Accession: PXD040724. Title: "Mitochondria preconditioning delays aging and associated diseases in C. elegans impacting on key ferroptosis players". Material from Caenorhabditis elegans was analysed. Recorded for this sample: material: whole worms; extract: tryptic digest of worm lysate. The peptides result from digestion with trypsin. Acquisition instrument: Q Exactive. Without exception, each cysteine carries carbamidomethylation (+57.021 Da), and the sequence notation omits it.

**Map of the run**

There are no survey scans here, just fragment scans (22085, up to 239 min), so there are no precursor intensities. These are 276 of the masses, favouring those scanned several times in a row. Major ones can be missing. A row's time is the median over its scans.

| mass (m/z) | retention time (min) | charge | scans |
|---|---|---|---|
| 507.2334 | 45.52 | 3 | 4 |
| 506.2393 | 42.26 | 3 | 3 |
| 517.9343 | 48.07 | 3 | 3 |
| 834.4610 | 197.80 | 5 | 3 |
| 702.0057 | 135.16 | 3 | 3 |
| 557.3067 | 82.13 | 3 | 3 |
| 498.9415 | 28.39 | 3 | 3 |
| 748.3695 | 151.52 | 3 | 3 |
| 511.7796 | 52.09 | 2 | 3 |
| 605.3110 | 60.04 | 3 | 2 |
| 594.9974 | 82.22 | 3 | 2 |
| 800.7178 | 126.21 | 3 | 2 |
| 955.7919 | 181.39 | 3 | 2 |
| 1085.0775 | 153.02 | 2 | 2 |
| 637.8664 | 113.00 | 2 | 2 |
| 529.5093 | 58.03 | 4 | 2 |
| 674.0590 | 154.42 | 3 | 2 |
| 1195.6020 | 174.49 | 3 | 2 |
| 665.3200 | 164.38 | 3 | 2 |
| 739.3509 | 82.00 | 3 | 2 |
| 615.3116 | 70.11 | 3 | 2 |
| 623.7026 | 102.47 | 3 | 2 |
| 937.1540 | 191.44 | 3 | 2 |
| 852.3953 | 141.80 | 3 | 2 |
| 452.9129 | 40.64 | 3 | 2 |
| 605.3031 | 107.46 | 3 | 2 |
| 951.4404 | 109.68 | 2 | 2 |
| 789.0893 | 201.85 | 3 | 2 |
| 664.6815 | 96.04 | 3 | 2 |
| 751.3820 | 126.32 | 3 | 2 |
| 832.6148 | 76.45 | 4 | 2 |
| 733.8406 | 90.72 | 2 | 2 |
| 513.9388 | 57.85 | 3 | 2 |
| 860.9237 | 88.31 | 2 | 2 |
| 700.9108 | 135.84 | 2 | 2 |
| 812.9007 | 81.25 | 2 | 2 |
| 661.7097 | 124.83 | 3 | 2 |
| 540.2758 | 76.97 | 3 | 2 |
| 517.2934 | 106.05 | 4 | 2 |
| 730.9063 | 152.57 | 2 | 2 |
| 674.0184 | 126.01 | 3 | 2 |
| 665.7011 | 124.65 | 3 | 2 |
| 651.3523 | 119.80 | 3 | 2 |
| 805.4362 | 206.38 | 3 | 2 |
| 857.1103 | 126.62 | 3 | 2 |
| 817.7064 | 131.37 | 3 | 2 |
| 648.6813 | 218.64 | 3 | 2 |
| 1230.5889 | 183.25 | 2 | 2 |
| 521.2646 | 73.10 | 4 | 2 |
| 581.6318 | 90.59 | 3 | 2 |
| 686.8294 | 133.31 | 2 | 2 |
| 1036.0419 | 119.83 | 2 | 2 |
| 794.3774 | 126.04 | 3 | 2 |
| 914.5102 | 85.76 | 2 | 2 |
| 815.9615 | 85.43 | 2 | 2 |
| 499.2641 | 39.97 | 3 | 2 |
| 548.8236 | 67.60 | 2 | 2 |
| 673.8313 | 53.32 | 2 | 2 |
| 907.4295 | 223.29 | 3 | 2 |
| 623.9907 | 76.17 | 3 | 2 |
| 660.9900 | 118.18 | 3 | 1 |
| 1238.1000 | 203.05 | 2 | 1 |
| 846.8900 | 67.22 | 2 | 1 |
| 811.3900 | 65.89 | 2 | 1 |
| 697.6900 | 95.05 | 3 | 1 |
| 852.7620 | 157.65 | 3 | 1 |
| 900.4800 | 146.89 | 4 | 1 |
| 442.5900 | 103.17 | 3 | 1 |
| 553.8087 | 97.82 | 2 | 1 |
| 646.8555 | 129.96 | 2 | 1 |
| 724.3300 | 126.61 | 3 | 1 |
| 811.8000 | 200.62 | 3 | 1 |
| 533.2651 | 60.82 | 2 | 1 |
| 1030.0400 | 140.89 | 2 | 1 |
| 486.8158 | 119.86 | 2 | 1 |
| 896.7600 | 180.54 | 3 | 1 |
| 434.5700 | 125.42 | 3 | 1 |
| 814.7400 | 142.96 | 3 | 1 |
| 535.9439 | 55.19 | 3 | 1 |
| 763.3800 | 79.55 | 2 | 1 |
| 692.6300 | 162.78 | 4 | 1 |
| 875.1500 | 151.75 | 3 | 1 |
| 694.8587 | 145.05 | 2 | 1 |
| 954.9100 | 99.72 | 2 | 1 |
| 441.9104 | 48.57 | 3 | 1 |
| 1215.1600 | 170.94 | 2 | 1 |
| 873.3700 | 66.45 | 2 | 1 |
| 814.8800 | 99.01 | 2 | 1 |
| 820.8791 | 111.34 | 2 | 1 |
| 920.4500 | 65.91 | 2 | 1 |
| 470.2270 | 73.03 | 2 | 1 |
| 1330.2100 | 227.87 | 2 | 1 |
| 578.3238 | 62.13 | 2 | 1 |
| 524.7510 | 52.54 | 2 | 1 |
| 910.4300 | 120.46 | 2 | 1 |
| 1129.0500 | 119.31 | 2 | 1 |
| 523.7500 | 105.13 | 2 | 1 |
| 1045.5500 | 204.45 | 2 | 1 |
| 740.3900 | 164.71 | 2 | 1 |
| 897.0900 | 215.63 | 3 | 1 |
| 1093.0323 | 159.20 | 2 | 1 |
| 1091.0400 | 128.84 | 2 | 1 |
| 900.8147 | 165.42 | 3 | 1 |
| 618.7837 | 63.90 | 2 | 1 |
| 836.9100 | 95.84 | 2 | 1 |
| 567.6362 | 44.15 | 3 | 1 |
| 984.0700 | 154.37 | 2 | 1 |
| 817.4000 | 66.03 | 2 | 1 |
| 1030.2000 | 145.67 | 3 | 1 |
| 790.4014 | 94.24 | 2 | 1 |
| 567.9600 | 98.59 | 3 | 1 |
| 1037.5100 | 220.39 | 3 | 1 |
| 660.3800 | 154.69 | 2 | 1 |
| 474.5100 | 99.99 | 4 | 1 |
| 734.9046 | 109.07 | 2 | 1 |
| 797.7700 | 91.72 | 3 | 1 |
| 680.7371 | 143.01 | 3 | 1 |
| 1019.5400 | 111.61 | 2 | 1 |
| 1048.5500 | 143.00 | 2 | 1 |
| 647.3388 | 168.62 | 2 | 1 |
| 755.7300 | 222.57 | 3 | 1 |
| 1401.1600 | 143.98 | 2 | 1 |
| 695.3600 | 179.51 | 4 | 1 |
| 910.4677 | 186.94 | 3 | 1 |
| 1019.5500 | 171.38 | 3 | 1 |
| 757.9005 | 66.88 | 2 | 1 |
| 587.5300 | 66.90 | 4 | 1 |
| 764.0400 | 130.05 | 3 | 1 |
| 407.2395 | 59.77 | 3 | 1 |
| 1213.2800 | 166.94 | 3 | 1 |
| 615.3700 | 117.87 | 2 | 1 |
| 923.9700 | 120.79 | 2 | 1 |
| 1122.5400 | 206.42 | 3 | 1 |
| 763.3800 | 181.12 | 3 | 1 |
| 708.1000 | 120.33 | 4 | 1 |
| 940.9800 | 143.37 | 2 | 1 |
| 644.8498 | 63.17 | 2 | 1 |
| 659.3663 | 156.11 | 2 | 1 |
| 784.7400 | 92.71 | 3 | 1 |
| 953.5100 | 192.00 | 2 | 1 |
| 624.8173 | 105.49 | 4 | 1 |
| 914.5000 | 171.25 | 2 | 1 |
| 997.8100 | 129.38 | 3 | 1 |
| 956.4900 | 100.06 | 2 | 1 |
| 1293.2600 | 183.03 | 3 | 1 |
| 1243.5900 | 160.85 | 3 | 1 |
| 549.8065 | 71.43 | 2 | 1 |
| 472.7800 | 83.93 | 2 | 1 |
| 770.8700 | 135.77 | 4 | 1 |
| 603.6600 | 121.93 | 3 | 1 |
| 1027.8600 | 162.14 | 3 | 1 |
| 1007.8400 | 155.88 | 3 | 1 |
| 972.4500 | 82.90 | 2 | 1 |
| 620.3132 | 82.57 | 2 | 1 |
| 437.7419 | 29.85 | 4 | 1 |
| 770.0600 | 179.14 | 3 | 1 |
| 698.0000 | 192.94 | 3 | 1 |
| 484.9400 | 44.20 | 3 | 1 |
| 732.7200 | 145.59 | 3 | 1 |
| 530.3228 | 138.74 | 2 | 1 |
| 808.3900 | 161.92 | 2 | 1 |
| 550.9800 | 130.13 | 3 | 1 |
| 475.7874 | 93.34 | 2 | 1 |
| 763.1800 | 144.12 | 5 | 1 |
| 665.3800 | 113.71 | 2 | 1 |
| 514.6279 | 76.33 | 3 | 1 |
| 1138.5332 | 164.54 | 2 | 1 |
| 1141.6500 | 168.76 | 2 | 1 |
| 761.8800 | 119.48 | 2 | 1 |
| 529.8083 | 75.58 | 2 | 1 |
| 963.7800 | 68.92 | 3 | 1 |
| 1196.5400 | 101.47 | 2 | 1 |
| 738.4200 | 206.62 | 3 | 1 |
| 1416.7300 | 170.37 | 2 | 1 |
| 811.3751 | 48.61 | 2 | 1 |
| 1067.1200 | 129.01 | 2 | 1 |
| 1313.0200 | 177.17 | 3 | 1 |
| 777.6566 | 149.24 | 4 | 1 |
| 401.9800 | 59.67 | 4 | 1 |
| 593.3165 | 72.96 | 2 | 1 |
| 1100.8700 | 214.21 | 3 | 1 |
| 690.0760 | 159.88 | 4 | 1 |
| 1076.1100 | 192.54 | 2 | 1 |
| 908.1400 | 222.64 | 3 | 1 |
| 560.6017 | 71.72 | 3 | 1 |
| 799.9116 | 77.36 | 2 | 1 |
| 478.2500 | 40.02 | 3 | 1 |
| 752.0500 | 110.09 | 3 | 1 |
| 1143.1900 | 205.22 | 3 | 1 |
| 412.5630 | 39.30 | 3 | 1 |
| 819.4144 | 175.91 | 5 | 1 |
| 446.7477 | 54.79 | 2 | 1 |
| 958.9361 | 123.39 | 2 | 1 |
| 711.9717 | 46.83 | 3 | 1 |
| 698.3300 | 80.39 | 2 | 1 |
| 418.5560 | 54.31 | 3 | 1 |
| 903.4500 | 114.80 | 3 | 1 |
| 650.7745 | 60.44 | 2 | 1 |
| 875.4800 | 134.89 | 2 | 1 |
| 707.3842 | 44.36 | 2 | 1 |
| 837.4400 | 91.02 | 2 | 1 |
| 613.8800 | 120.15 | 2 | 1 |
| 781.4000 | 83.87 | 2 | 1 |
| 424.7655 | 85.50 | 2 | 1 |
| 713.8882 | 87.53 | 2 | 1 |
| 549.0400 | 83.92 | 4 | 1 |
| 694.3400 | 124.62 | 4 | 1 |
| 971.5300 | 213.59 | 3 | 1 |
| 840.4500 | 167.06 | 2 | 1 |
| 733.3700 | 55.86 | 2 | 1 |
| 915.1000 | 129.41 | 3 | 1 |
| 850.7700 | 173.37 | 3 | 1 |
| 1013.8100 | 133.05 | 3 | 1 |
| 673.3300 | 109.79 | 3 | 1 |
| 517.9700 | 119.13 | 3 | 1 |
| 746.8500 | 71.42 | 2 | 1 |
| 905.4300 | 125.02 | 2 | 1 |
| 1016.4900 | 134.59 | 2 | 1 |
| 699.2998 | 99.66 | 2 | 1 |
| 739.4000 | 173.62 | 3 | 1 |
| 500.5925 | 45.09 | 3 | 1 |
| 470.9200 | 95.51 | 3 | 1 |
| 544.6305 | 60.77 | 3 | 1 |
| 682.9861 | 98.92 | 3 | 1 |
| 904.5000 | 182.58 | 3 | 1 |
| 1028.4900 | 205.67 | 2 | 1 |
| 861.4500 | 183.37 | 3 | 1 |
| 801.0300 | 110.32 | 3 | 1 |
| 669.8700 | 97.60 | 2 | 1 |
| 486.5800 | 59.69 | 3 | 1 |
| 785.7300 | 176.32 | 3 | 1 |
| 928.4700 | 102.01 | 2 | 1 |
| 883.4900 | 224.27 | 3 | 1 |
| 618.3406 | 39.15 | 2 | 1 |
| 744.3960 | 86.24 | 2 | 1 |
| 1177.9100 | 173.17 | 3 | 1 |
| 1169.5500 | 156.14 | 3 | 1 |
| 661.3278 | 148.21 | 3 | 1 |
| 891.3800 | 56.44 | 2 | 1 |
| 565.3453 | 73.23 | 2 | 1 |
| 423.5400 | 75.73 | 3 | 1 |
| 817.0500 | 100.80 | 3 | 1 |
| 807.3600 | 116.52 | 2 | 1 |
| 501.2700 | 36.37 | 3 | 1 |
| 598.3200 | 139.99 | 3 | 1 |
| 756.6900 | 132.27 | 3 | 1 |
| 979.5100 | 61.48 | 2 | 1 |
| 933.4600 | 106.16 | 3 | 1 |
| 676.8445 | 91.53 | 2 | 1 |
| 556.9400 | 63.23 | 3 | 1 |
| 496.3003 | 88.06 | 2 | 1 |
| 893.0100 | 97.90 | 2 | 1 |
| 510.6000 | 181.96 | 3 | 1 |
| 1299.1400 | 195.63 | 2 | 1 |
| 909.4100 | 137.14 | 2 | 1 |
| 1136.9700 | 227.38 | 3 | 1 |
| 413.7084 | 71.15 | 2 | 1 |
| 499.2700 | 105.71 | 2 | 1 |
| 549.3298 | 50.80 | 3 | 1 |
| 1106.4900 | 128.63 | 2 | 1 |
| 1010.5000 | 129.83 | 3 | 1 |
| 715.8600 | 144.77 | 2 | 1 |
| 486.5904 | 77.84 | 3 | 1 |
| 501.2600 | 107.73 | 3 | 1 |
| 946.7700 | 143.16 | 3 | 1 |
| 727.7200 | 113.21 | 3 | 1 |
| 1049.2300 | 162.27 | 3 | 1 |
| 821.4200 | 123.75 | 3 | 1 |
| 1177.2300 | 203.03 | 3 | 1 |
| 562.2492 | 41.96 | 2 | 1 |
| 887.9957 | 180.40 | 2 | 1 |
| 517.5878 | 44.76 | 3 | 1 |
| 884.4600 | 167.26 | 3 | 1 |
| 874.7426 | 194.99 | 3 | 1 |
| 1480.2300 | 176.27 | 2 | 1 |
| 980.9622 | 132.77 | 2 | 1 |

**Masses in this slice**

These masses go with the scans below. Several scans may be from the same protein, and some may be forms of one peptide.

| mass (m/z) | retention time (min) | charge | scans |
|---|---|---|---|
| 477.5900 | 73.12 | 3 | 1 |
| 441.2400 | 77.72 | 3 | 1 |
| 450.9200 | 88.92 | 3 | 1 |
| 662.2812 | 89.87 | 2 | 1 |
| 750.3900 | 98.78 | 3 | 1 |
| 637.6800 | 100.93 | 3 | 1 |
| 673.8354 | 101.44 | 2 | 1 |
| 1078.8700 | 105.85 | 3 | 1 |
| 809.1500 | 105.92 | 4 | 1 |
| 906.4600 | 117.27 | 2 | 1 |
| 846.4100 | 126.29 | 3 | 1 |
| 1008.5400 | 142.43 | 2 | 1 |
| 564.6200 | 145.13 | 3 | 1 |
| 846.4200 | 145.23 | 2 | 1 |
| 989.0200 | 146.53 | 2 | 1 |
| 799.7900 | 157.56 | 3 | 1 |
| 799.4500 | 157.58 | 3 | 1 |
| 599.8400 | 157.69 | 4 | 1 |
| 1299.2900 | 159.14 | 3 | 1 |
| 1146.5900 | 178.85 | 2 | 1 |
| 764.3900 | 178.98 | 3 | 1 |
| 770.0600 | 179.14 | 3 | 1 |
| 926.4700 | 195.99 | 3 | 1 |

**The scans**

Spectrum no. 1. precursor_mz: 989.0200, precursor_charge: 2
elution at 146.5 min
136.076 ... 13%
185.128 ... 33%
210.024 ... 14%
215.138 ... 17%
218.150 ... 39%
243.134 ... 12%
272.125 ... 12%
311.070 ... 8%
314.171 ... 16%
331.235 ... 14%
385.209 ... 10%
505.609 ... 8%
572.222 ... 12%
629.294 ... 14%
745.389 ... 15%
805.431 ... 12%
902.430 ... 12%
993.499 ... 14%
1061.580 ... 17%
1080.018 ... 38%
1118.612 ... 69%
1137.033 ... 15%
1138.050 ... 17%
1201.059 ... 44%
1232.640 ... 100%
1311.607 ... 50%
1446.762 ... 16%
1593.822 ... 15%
Marked peaks: 185.128 = b2, 218.150 = y2, 272.125 = int(AEA), 314.171 = b3, 331.235 = y3, 385.209 = b4, 629.294 = b6-NH3, 745.389 = b7, 1061.580 = y9, 1118.612 = y10, 1232.640 = y11
Ranking: {"IAEAFNVNGPFNMQLIAK": 0.90}
From: Multifunctional protein pyr-1 (pyr-1, Q18990)

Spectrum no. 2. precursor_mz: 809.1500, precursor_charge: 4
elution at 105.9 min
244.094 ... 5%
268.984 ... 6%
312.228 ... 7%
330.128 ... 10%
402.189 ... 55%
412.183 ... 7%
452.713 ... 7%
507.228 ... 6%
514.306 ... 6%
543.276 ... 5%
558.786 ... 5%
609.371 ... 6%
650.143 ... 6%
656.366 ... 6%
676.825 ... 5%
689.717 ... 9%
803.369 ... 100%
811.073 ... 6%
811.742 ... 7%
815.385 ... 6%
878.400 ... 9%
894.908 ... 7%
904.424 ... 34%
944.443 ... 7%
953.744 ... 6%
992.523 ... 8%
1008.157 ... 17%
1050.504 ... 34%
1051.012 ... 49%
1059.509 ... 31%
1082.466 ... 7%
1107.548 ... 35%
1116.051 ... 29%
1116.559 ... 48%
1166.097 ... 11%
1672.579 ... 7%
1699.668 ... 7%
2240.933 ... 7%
Marked peaks: 244.094 = int(EN), 312.228 = b3, 402.189 = y7++, 412.183 = int(PAQD), 452.713 = y8++, 507.228 = y4, 514.306 = b5, 558.786 = y10++, 803.369 = y7, 811.073 = b24+++, 904.424 = y8, 1050.504 = b21-H2O++, 1051.012 = b21-NH3++, 1059.509 = b21++, 1107.548 = b22-NH3++, 1116.051 = b22++, 1116.559 = y10
Ranking: {"LVVMAVSEHIENAGVHSGDATLVTPAQDMNK": 0.60}
From: Multifunctional protein pyr-1 (pyr-1, Q18990), if the peptide is right

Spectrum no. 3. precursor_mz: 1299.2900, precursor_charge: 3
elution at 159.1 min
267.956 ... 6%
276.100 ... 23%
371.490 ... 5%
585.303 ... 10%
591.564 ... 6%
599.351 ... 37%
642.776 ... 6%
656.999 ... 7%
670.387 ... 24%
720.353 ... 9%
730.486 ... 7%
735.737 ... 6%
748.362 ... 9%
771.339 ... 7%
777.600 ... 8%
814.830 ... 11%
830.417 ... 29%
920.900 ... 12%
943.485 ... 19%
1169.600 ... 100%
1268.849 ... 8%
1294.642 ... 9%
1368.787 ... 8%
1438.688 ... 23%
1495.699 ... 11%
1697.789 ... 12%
Marked peaks: 585.303 = y10++, 599.351 = y5, 670.387 = y6, 748.362 = y14++, 830.417 = b7, 943.485 = y8, 1169.600 = y10, 1438.688 = y13, 1495.699 = y14, 1697.789 = y16
Ranking: {"VVPWNHPIDTESDYDGLFLSN[Deamidated]GPGDPEICAPLVDR": 0.45, "VVPWNHPIDTESDYDGLFLSNGPGDPEICAPLVDR with an M+1 precursor": 0.10}
Either deamidation, or the instrument picked a heavier isotope.
From: Multifunctional protein pyr-1 (pyr-1, Q18990), if the peptide is right

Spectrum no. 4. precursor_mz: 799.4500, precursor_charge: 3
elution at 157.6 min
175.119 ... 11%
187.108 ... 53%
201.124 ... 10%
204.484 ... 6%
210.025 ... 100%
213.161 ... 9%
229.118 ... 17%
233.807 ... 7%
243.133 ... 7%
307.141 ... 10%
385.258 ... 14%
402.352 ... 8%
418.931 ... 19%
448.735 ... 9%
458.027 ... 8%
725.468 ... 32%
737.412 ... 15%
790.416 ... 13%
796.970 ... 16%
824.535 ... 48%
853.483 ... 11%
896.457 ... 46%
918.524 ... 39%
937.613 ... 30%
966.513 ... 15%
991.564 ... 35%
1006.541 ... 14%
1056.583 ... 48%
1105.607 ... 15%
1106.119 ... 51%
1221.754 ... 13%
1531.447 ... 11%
Marked peaks: 175.119 = y1, 187.108 = b2, 385.258 = y3, 725.468 = y6, 737.412 = y18+++, 796.970 = y13++, 824.535 = y7, 937.613 = y8, 991.564 = y16++, 1006.541 = b17++, 1105.607 = y18++, 1221.754 = y10
Ranking: {"SVVEFLENKEFHLVINLPIR": 0.90}
From: Multifunctional protein pyr-1 (pyr-1, Q18990)

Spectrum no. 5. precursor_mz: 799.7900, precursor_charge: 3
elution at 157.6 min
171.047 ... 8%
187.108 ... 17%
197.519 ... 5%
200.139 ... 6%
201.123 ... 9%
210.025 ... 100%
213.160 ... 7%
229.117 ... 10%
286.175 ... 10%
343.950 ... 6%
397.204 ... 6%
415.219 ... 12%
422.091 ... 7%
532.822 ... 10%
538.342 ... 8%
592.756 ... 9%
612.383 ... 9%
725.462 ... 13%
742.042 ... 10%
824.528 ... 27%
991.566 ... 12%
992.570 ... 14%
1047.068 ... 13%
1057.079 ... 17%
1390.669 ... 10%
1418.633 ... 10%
Marked peaks: 187.108 = b2, 286.175 = b3, 397.204 = b4-H2O, 415.219 = b4, 612.383 = y5, 725.462 = y6, 824.528 = y7, 991.566 = y16++
Ranking: {"SVVEFLENKEFHLVINLPIR with an M+1 precursor": 0.90}
From: Multifunctional protein pyr-1 (pyr-1, Q18990)

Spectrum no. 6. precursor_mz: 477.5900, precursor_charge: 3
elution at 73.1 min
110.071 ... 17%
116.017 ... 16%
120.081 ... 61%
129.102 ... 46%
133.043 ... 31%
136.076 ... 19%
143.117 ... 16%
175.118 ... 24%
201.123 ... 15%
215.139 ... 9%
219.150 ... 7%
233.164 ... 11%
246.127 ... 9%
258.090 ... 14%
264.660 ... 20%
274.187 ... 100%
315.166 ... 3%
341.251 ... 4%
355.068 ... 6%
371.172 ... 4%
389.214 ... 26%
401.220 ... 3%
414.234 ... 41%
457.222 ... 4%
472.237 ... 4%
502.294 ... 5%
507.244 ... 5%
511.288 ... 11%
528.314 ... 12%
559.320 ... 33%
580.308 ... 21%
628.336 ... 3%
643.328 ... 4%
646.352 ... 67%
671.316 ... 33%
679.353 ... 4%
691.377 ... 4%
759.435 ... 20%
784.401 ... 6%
Marked peaks: 133.043 = immonium C(cam), 175.118 = y1, 201.123 = int(LS), 258.090 = int(PC), 274.187 = y2, 315.166 = b3, 371.172 = int(PCL), 389.214 = y3, 414.234 = b4, 502.294 = y4, 511.288 = b5, 559.320 = y5, 628.336 = y6-H2O, 646.352 = y6, 671.316 = b6, 759.435 = y7, 784.401 = b7
Ranking: {"KADVPCLSGIDVR with an M+1 precursor": 0.99}
From: Multifunctional protein pyr-1 (pyr-1, Q18990)

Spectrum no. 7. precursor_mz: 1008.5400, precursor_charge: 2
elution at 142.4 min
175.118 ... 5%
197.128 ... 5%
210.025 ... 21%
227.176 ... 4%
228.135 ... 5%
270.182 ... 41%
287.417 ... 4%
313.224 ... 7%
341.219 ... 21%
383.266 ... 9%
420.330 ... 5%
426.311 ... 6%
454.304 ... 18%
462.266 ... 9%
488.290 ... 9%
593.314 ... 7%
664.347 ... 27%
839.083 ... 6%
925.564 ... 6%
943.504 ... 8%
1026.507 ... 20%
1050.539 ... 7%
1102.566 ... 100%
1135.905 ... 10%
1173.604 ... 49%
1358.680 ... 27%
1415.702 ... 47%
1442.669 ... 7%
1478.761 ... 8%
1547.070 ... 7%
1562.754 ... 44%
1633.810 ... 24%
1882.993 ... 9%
Marked peaks: 175.118 = y1, 227.176 = int(IL), 228.135 = int(NI), 270.182 = b3, 383.266 = b4, 454.304 = b5, 462.266 = y4, 593.314 = y5, 664.347 = y6, 1102.566 = y10, 1173.604 = y11, 1358.680 = y13, 1415.702 = y14, 1562.754 = y15, 1633.810 = y16
Ranking: {"GVILAFGGQAPNNIAMSLSR": 0.99}
From: Multifunctional protein pyr-1 (pyr-1, Q18990)

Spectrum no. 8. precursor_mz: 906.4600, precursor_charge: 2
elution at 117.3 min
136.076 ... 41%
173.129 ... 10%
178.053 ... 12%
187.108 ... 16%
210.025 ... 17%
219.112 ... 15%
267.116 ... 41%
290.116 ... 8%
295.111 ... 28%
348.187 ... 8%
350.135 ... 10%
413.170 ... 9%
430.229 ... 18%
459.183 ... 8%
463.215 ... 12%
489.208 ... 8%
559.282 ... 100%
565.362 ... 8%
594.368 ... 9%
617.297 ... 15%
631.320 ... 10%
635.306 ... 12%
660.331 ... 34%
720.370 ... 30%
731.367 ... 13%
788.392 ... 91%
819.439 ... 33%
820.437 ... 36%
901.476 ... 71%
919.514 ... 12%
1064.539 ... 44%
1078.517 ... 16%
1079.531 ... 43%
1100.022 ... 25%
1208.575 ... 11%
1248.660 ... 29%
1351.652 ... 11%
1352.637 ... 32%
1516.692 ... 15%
Marked peaks: 136.076 = immonium Y, 187.108 = b2, 348.187 = y3, 350.135 = int(DYA), 463.215 = int(DYAL), 559.282 = y5, 617.297 = b6-H2O, 635.306 = b6, 660.331 = y6, 731.367 = y7, 788.392 = y8, 901.476 = y9, 1064.539 = y10, 1248.660 = y12
Ranking: {"SVVDYALYIGATPNNSK": 0.99}
From: Multifunctional protein pyr-1 (pyr-1, Q18990)

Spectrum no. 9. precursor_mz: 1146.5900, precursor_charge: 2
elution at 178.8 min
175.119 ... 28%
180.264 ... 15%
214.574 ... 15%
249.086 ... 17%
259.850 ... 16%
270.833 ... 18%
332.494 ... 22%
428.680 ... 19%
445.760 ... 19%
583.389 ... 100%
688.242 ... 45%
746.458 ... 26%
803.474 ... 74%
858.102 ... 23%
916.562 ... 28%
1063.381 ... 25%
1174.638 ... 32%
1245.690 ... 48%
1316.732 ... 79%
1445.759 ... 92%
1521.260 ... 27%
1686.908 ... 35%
Marked peaks: 175.119 = y1, 583.389 = y5, 746.458 = y6, 803.474 = y7, 916.562 = y8, 1174.638 = y10, 1245.690 = y11, 1316.732 = y12, 1445.759 = y13, 1686.908 = y16
Ranking: {"AATTMEGAIEAAEELGYPVLVR with an M+1 precursor": 0.90}
From: Multifunctional protein pyr-1 (pyr-1, Q18990)

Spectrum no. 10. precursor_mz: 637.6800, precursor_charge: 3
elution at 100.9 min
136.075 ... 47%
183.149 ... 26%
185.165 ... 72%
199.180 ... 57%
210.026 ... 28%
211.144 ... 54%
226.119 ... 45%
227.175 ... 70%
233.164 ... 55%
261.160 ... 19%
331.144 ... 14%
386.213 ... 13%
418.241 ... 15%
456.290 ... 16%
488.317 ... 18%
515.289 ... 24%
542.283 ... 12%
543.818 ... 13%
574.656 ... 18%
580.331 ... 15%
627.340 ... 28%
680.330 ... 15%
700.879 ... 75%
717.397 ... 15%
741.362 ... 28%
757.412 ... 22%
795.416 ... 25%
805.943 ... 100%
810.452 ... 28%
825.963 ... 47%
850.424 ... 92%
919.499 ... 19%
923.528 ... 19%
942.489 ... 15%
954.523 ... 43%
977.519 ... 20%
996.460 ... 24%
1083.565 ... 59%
Marked peaks: 331.144 = int(GIC), 488.317 = y4, 542.283 = y9++, 580.331 = y15+++, 627.340 = y11++, 700.879 = y12++, 757.412 = y13++, 805.943 = y14++, 810.452 = y7, 923.528 = y8, 1083.565 = y9
Ranking: {"GDKPIFGICLGHQILSR": 0.99}
From: Multifunctional protein pyr-1 (pyr-1, Q18990)

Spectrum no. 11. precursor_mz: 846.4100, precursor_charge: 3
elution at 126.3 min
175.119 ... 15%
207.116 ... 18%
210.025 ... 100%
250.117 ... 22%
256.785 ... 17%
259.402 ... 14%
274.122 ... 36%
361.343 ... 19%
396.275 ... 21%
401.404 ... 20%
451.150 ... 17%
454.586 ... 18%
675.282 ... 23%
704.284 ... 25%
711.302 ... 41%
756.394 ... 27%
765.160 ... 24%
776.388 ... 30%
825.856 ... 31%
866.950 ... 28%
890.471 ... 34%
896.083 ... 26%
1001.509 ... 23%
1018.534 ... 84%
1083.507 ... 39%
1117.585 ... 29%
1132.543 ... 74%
Marked peaks: 175.119 = y1, 274.122 = b2, 675.282 = b11++, 890.471 = y7, 1001.509 = y8-NH3, 1018.534 = y8, 1132.543 = y19++
Ranking: {"ICVDGEHSHWQAVQSLSEWLR": 0.90}
From: Multifunctional protein pyr-1 (pyr-1, Q18990)

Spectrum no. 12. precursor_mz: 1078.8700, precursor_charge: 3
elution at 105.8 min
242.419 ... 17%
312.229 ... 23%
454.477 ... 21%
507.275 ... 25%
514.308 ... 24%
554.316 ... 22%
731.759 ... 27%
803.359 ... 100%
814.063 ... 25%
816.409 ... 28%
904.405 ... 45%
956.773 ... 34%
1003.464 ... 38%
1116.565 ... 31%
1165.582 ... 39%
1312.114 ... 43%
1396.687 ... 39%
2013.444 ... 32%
Marked peaks: 312.229 = b3, 514.308 = b5, 803.359 = y7, 904.405 = y8, 1003.464 = y9, 1116.565 = y10, 1165.582 = b23++
Ranking: {"LVVMAVSEHIENAGVHSGDATLVTPAQDMNK with an M+1 precursor": 0.60}
From: Multifunctional protein pyr-1 (pyr-1, Q18990), if the peptide is right

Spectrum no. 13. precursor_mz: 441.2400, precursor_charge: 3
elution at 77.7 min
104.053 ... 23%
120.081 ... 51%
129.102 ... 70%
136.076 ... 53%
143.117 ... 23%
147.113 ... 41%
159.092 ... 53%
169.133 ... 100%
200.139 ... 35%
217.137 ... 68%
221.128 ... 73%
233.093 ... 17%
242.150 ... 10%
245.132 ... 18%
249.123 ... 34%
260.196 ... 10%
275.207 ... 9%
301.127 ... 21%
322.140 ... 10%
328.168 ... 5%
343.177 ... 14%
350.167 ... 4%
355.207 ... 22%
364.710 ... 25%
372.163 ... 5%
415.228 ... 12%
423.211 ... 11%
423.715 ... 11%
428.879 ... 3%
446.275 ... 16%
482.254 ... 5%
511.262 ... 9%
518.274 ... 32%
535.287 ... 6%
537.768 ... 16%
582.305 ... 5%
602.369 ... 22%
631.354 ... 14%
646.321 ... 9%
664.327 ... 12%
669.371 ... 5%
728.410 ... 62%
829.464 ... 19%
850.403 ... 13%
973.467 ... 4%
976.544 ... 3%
Marked peaks: 104.053 = immonium M, 120.081 = immonium F, 129.102 = y1-H2O, 136.076 = immonium Y, 147.113 = y1, 200.139 = y2-H2O, 217.137 = a2, 221.128 = int(TF-CO), 245.132 = b2, 249.123 = int(TF), 301.127 = int(YH), 328.168 = b3-H2O, 355.207 = y3, 364.710 = y6++, 415.228 = y7++, 518.274 = y4, 582.305 = int(PIYHA), 631.354 = y5, 728.410 = y6, 829.464 = y7, 976.544 = y8
Ranking: {"LMTFTPIYHAK": 0.99}
From: Multifunctional protein pyr-1 (pyr-1, Q18990)

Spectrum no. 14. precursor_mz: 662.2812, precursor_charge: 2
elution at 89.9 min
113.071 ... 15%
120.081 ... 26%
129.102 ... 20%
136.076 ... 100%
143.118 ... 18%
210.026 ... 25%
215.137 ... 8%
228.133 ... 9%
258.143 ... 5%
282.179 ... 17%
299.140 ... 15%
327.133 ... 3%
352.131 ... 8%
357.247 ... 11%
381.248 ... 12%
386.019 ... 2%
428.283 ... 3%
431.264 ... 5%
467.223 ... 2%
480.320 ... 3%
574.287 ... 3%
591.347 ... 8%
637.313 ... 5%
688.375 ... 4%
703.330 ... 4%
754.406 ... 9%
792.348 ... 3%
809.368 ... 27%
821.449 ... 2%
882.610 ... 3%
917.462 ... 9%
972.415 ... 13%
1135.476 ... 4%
Marked peaks: 120.081 = immonium F, 129.102 = y1-H2O, 136.076 = immonium Y, 258.143 = y2-H2O, 327.133 = int(YY), 352.131 = b3, 637.313 = y5, 792.348 = y7-NH3, 809.368 = y7, 972.415 = y8, 1135.476 = y9
Ranking: {"GMYYGDFDVEK": 0.90}
From: Multifunctional protein pyr-1 (pyr-1, Q18990)

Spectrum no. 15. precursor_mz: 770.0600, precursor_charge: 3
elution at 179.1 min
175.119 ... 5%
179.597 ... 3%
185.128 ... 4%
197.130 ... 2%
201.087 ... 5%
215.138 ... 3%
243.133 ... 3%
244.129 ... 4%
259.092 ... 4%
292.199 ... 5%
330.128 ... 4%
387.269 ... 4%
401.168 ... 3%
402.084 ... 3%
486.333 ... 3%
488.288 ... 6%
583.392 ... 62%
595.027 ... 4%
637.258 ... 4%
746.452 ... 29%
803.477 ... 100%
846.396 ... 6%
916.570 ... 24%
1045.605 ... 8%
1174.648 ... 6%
Marked peaks: 175.119 = y1, 185.128 = int(AI), 197.130 = int(PV), 201.087 = int(EA), 215.138 = int(IE-CO), 243.133 = int(IE), 244.129 = b3, 259.092 = int(EE), 292.199 = y5++, 330.128 = int(AEE), 387.269 = y3, 401.168 = int(EAAE), 486.333 = y4, 583.392 = y5, 746.452 = y6, 803.477 = y7, 916.570 = y8, 1045.605 = y9, 1174.648 = y10
Ranking: {"AATTM[Oxidation]EGAIEAAEELGYPVLVR with an M+1 precursor": 0.90}
From: Multifunctional protein pyr-1 (pyr-1, Q18990)

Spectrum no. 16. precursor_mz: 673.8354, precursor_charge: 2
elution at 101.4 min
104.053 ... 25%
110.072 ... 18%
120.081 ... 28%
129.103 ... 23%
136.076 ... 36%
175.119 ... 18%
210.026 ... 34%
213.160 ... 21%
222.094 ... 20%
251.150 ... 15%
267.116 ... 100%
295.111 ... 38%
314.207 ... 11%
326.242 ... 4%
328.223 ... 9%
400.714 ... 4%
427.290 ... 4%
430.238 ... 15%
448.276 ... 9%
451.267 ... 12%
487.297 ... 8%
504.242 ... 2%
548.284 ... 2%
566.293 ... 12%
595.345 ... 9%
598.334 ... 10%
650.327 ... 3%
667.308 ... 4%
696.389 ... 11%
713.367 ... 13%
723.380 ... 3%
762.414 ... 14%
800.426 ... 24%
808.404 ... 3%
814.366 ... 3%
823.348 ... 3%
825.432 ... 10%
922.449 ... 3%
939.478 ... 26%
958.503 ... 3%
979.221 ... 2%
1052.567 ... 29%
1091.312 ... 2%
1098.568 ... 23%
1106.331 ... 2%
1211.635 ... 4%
Marked peaks: 104.053 = immonium M, 120.081 = immonium F, 129.103 = y1-H2O, 136.076 = immonium Y, 267.116 = a2, 295.111 = b2, 448.276 = y4, 595.345 = y5, 696.389 = y6, 808.404 = y7-NH3, 825.432 = y7, 922.449 = y8-NH3, 939.478 = y8, 1052.567 = y9
Ranking: {"MYLNETFSTLK": 0.99}
From: Multifunctional protein pyr-1 (pyr-1, Q18990)

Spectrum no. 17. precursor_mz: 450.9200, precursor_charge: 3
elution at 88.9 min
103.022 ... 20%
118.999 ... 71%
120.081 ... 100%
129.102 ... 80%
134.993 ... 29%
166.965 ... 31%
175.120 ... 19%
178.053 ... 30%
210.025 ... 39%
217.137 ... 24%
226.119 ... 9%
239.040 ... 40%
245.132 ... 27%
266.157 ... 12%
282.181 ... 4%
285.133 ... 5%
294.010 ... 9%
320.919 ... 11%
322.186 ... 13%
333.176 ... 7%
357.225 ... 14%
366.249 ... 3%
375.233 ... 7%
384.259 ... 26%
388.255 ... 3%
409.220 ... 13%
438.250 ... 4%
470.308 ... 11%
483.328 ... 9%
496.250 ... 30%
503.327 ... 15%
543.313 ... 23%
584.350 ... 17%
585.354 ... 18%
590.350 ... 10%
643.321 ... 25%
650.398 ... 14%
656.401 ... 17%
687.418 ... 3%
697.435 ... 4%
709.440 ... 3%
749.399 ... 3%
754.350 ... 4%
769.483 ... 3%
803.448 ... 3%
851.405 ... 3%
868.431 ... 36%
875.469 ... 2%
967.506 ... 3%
Marked peaks: 120.081 = immonium F, 129.102 = a2, 175.120 = y1, 282.181 = b6-NH3++, 366.249 = b4-H2O, 384.259 = b4, 409.220 = y3, 483.328 = b5, 496.250 = y4, 643.321 = y5, 754.350 = y6-NH3, 851.405 = y7-NH3, 868.431 = y7, 967.506 = y8
Ranking: {"VGVKVPQFSFSR": 0.99}
From: Multifunctional protein pyr-1 (pyr-1, Q18990)

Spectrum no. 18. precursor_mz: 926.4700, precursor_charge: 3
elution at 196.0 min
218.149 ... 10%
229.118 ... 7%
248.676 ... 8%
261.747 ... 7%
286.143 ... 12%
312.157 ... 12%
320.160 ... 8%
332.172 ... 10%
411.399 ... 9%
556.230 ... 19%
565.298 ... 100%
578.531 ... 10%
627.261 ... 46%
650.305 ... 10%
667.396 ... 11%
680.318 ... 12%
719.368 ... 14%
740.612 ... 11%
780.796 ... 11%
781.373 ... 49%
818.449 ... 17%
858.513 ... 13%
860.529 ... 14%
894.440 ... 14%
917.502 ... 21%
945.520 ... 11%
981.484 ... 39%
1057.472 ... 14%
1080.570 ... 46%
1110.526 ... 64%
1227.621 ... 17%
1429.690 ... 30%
Marked peaks: 218.149 = y2, 229.118 = int(VE), 320.160 = int(VGY), 565.298 = y5, 680.318 = y6, 781.373 = y7, 894.440 = y8, 981.484 = y9, 1110.526 = y10, 1429.690 = y13
Ranking: {"SVVGEIVFQTGMVGYVESLTDPSYAK with an M+1 precursor": 0.85}
From: Multifunctional protein pyr-1 (pyr-1, Q18990)

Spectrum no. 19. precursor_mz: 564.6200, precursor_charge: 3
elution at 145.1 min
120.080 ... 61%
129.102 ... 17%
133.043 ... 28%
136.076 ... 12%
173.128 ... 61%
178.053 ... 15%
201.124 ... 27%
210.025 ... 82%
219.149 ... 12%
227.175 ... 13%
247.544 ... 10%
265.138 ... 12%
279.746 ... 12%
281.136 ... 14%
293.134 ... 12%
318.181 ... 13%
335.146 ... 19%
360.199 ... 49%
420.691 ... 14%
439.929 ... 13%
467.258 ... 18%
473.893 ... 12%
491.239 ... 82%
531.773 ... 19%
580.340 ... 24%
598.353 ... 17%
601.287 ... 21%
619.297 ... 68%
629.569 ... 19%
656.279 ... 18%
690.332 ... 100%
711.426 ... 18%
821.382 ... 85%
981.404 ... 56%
Marked peaks: 133.043 = immonium C(cam), 227.175 = int(IL), 360.199 = y3, 467.258 = b5-H2O, 491.239 = y4, 580.340 = b6-H2O, 598.353 = b6, 619.297 = y5, 690.332 = y6, 821.382 = y7, 981.404 = y8
Ranking: {"QTLAAILCMAQMANR": 0.99}
From: Multifunctional protein pyr-1 (pyr-1, Q18990)

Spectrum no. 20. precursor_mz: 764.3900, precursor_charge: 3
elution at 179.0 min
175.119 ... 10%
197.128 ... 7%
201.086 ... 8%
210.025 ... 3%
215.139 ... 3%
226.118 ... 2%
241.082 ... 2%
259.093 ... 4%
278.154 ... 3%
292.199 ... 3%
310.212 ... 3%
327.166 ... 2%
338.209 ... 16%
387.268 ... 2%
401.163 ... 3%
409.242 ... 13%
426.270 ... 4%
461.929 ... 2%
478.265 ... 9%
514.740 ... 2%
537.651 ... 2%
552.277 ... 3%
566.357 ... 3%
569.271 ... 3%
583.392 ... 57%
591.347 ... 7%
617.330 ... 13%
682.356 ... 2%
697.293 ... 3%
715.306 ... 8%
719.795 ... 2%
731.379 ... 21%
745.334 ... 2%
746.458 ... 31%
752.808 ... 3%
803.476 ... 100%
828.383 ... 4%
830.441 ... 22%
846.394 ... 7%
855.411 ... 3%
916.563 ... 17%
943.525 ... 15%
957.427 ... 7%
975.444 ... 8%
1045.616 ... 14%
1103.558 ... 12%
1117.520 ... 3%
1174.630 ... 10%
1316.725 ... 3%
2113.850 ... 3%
Marked peaks: 175.119 = y1, 197.128 = int(PV), 201.086 = int(EA), 226.118 = b3-H2O, 241.082 = int(EE-H2O), 259.093 = int(EE), 292.199 = y5++, 310.212 = int(PVL), 327.166 = b4-H2O, 387.268 = y3, 401.163 = int(EAAE), 566.357 = y5-NH3, 583.392 = y5, 715.306 = b8-H2O, 746.458 = y6, 803.476 = y7, 828.383 = b9-H2O, 846.394 = b9, 916.563 = y8, 957.427 = b10-H2O, 975.444 = b10, 1045.616 = y9, 1117.520 = b12, 1174.630 = y10, 1316.725 = y12
Ranking: {"AATTMEGAIEAAEELGYPVLVR": 0.90}
From: Multifunctional protein pyr-1 (pyr-1, Q18990)

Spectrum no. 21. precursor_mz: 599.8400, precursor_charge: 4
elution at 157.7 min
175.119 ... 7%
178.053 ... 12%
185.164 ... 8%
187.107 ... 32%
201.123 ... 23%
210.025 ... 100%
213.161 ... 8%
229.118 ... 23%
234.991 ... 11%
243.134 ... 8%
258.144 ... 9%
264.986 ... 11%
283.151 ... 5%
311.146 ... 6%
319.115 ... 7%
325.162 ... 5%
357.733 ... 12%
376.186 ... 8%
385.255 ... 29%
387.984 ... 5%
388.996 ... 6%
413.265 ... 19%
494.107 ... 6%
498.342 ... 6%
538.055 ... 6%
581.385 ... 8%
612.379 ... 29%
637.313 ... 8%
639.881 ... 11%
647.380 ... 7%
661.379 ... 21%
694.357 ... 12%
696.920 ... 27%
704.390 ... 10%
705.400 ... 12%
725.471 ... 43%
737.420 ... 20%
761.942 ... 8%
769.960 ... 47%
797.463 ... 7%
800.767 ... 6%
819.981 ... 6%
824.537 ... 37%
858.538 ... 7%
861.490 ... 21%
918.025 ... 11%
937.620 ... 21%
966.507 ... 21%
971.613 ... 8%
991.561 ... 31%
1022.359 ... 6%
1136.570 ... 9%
Same neutral mass as scan 4, at another charge and at about the same time. Shared peaks include scan 4's b2, y1, y3, y6, y7, y8, y16++ and y18+++.
Marked peaks: 175.119 = y1, 187.107 = b2, 376.186 = int(VEF), 385.255 = y3, 498.342 = y4, 612.379 = y5, 661.379 = y16+++, 704.390 = y17+++, 725.471 = y6, 737.420 = y18+++, 824.537 = y7, 861.490 = y14++, 918.025 = y15++, 937.620 = y8, 991.561 = y16++
Ranking: {"SVVEFLENKEFHLVINLPIR": 0.99}
From: Multifunctional protein pyr-1 (pyr-1, Q18990)

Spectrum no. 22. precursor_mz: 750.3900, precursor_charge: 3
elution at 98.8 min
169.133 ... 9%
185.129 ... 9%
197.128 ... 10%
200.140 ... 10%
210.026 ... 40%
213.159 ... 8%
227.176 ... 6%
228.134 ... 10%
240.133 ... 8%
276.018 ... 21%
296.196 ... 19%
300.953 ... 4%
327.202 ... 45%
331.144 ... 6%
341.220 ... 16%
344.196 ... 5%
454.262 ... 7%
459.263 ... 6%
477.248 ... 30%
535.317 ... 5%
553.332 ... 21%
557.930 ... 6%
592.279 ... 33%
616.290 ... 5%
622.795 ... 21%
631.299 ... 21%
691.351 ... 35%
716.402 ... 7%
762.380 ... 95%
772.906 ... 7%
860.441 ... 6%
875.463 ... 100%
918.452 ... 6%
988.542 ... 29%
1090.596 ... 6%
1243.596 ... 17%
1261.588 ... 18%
Marked peaks: 169.133 = int(PV-CO), 185.129 = int(LA), 197.128 = int(PV), 227.176 = int(IL), 240.133 = b2-H2O, 296.196 = int(PVV), 327.202 = a3, 331.144 = int(CGL), 454.262 = b4, 477.248 = y4, 535.317 = b5-H2O, 553.332 = b5, 592.279 = y5, 622.795 = b12-NH3++, 631.299 = b12++, 691.351 = y6, 716.402 = b6, 762.380 = y7, 860.441 = b8, 875.463 = y8, 988.542 = y9, 1243.596 = b12-H2O, 1261.588 = b12
Ranking: {"KEPVVYGSGDQTILAVDCGLK": 0.99}
From: Multifunctional protein pyr-1 (pyr-1, Q18990)

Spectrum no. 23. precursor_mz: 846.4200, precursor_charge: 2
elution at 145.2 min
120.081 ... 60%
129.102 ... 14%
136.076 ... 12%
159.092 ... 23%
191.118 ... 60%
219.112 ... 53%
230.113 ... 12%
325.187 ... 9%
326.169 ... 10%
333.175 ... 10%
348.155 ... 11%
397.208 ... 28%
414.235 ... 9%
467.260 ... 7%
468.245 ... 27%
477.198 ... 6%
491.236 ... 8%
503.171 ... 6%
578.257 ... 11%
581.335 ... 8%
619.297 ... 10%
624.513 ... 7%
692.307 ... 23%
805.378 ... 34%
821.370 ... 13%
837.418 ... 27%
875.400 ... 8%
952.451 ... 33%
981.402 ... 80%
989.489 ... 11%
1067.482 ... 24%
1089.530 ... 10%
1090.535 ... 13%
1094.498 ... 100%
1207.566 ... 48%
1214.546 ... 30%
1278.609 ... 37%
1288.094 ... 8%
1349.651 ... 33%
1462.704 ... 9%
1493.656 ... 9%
The same neutral mass as scan 19, at another charge and at about the same time. Shared peaks include scan 19's y4, y5, y7 and y8.
Marked peaks: 230.113 = b2, 325.187 = b3-H2O, 326.169 = b3-NH3, 397.208 = b4-NH3, 414.235 = b4, 467.260 = b5-H2O, 468.245 = b5-NH3, 491.236 = y4, 581.335 = b6-NH3, 619.297 = y5, 821.370 = y7, 837.418 = parent-H2O++, 981.402 = y8, 1094.498 = y9, 1207.566 = y10, 1278.609 = y11, 1349.651 = y12, 1462.704 = y13
Ranking: {"QTLAAILCMAQMANR": 0.99}
From: Multifunctional protein pyr-1 (pyr-1, Q18990)

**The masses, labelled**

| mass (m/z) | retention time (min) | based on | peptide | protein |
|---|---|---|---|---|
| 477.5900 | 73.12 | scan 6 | KADVPCLSGIDVR with an M+1 precursor | pyr-1 |
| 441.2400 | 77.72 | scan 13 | LMTFTPIYHAK | pyr-1 |
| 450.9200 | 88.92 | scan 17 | VGVKVPQFSFSR | pyr-1 |
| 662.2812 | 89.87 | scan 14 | GMYYGDFDVEK | pyr-1 |
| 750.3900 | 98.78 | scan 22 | KEPVVYGSGDQTILAVDCGLK | pyr-1 |
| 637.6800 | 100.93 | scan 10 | GDKPIFGICLGHQILSR | pyr-1 |
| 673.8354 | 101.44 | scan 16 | MYLNETFSTLK | pyr-1 |
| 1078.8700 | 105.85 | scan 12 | LVVMAVSEHIENAGVHSGDATLVTPAQDMNK with an M+1 precursor (uncertain) | pyr-1, if the peptide is right |
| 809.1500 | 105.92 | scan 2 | LVVMAVSEHIENAGVHSGDATLVTPAQDMNK (uncertain) | pyr-1, if the peptide is right |
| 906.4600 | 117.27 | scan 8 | SVVDYALYIGATPNNSK | pyr-1 |
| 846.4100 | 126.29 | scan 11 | ICVDGEHSHWQAVQSLSEWLR | pyr-1 |
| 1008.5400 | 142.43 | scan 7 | GVILAFGGQAPNNIAMSLSR | pyr-1 |
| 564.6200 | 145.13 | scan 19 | QTLAAILCMAQMANR | pyr-1 |
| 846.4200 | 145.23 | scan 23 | QTLAAILCMAQMANR | pyr-1 |
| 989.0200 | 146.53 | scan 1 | IAEAFNVNGPFNMQLIAK | pyr-1 |
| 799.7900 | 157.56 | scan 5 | SVVEFLENKEFHLVINLPIR with an M+1 precursor | pyr-1 |
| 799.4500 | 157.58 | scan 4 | SVVEFLENKEFHLVINLPIR | pyr-1 |
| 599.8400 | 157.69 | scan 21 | SVVEFLENKEFHLVINLPIR | pyr-1 |
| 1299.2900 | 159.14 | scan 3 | VVPWNHPIDTESDYDGLFLSN[Deamidated]GPGDPEICAPLVDR (only a guess) | pyr-1, if the peptide is right |
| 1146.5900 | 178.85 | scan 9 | AATTMEGAIEAAEELGYPVLVR with an M+1 precursor | pyr-1 |
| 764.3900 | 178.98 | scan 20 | AATTMEGAIEAAEELGYPVLVR | pyr-1 |
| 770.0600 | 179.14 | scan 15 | AATTM[Oxidation]EGAIEAAEELGYPVLVR with an M+1 precursor | pyr-1 |
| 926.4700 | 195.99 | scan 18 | SVVGEIVFQTGMVGYVESLTDPSYAK with an M+1 precursor | pyr-1 |

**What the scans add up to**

- Scans 1, 4, 5, 6, 7, 8, 9, 10, 11, 13, 14, 15, 16, 17, 18, 19, 20, 21, 22 and 23: 15 peptides of Multifunctional protein pyr-1 (pyr-1, Q18990). These scans cover residues 23-48, 93-126, 169-189, 247-263, 378-388, 531-552, 816-826, 1012-1031, 1191-1208, 1269-1280, 1391-1410, 1539-1555, 1569-1579 and 1606-1620 of its 2198 residues. Scans 2, 3 and 12 may belong here too.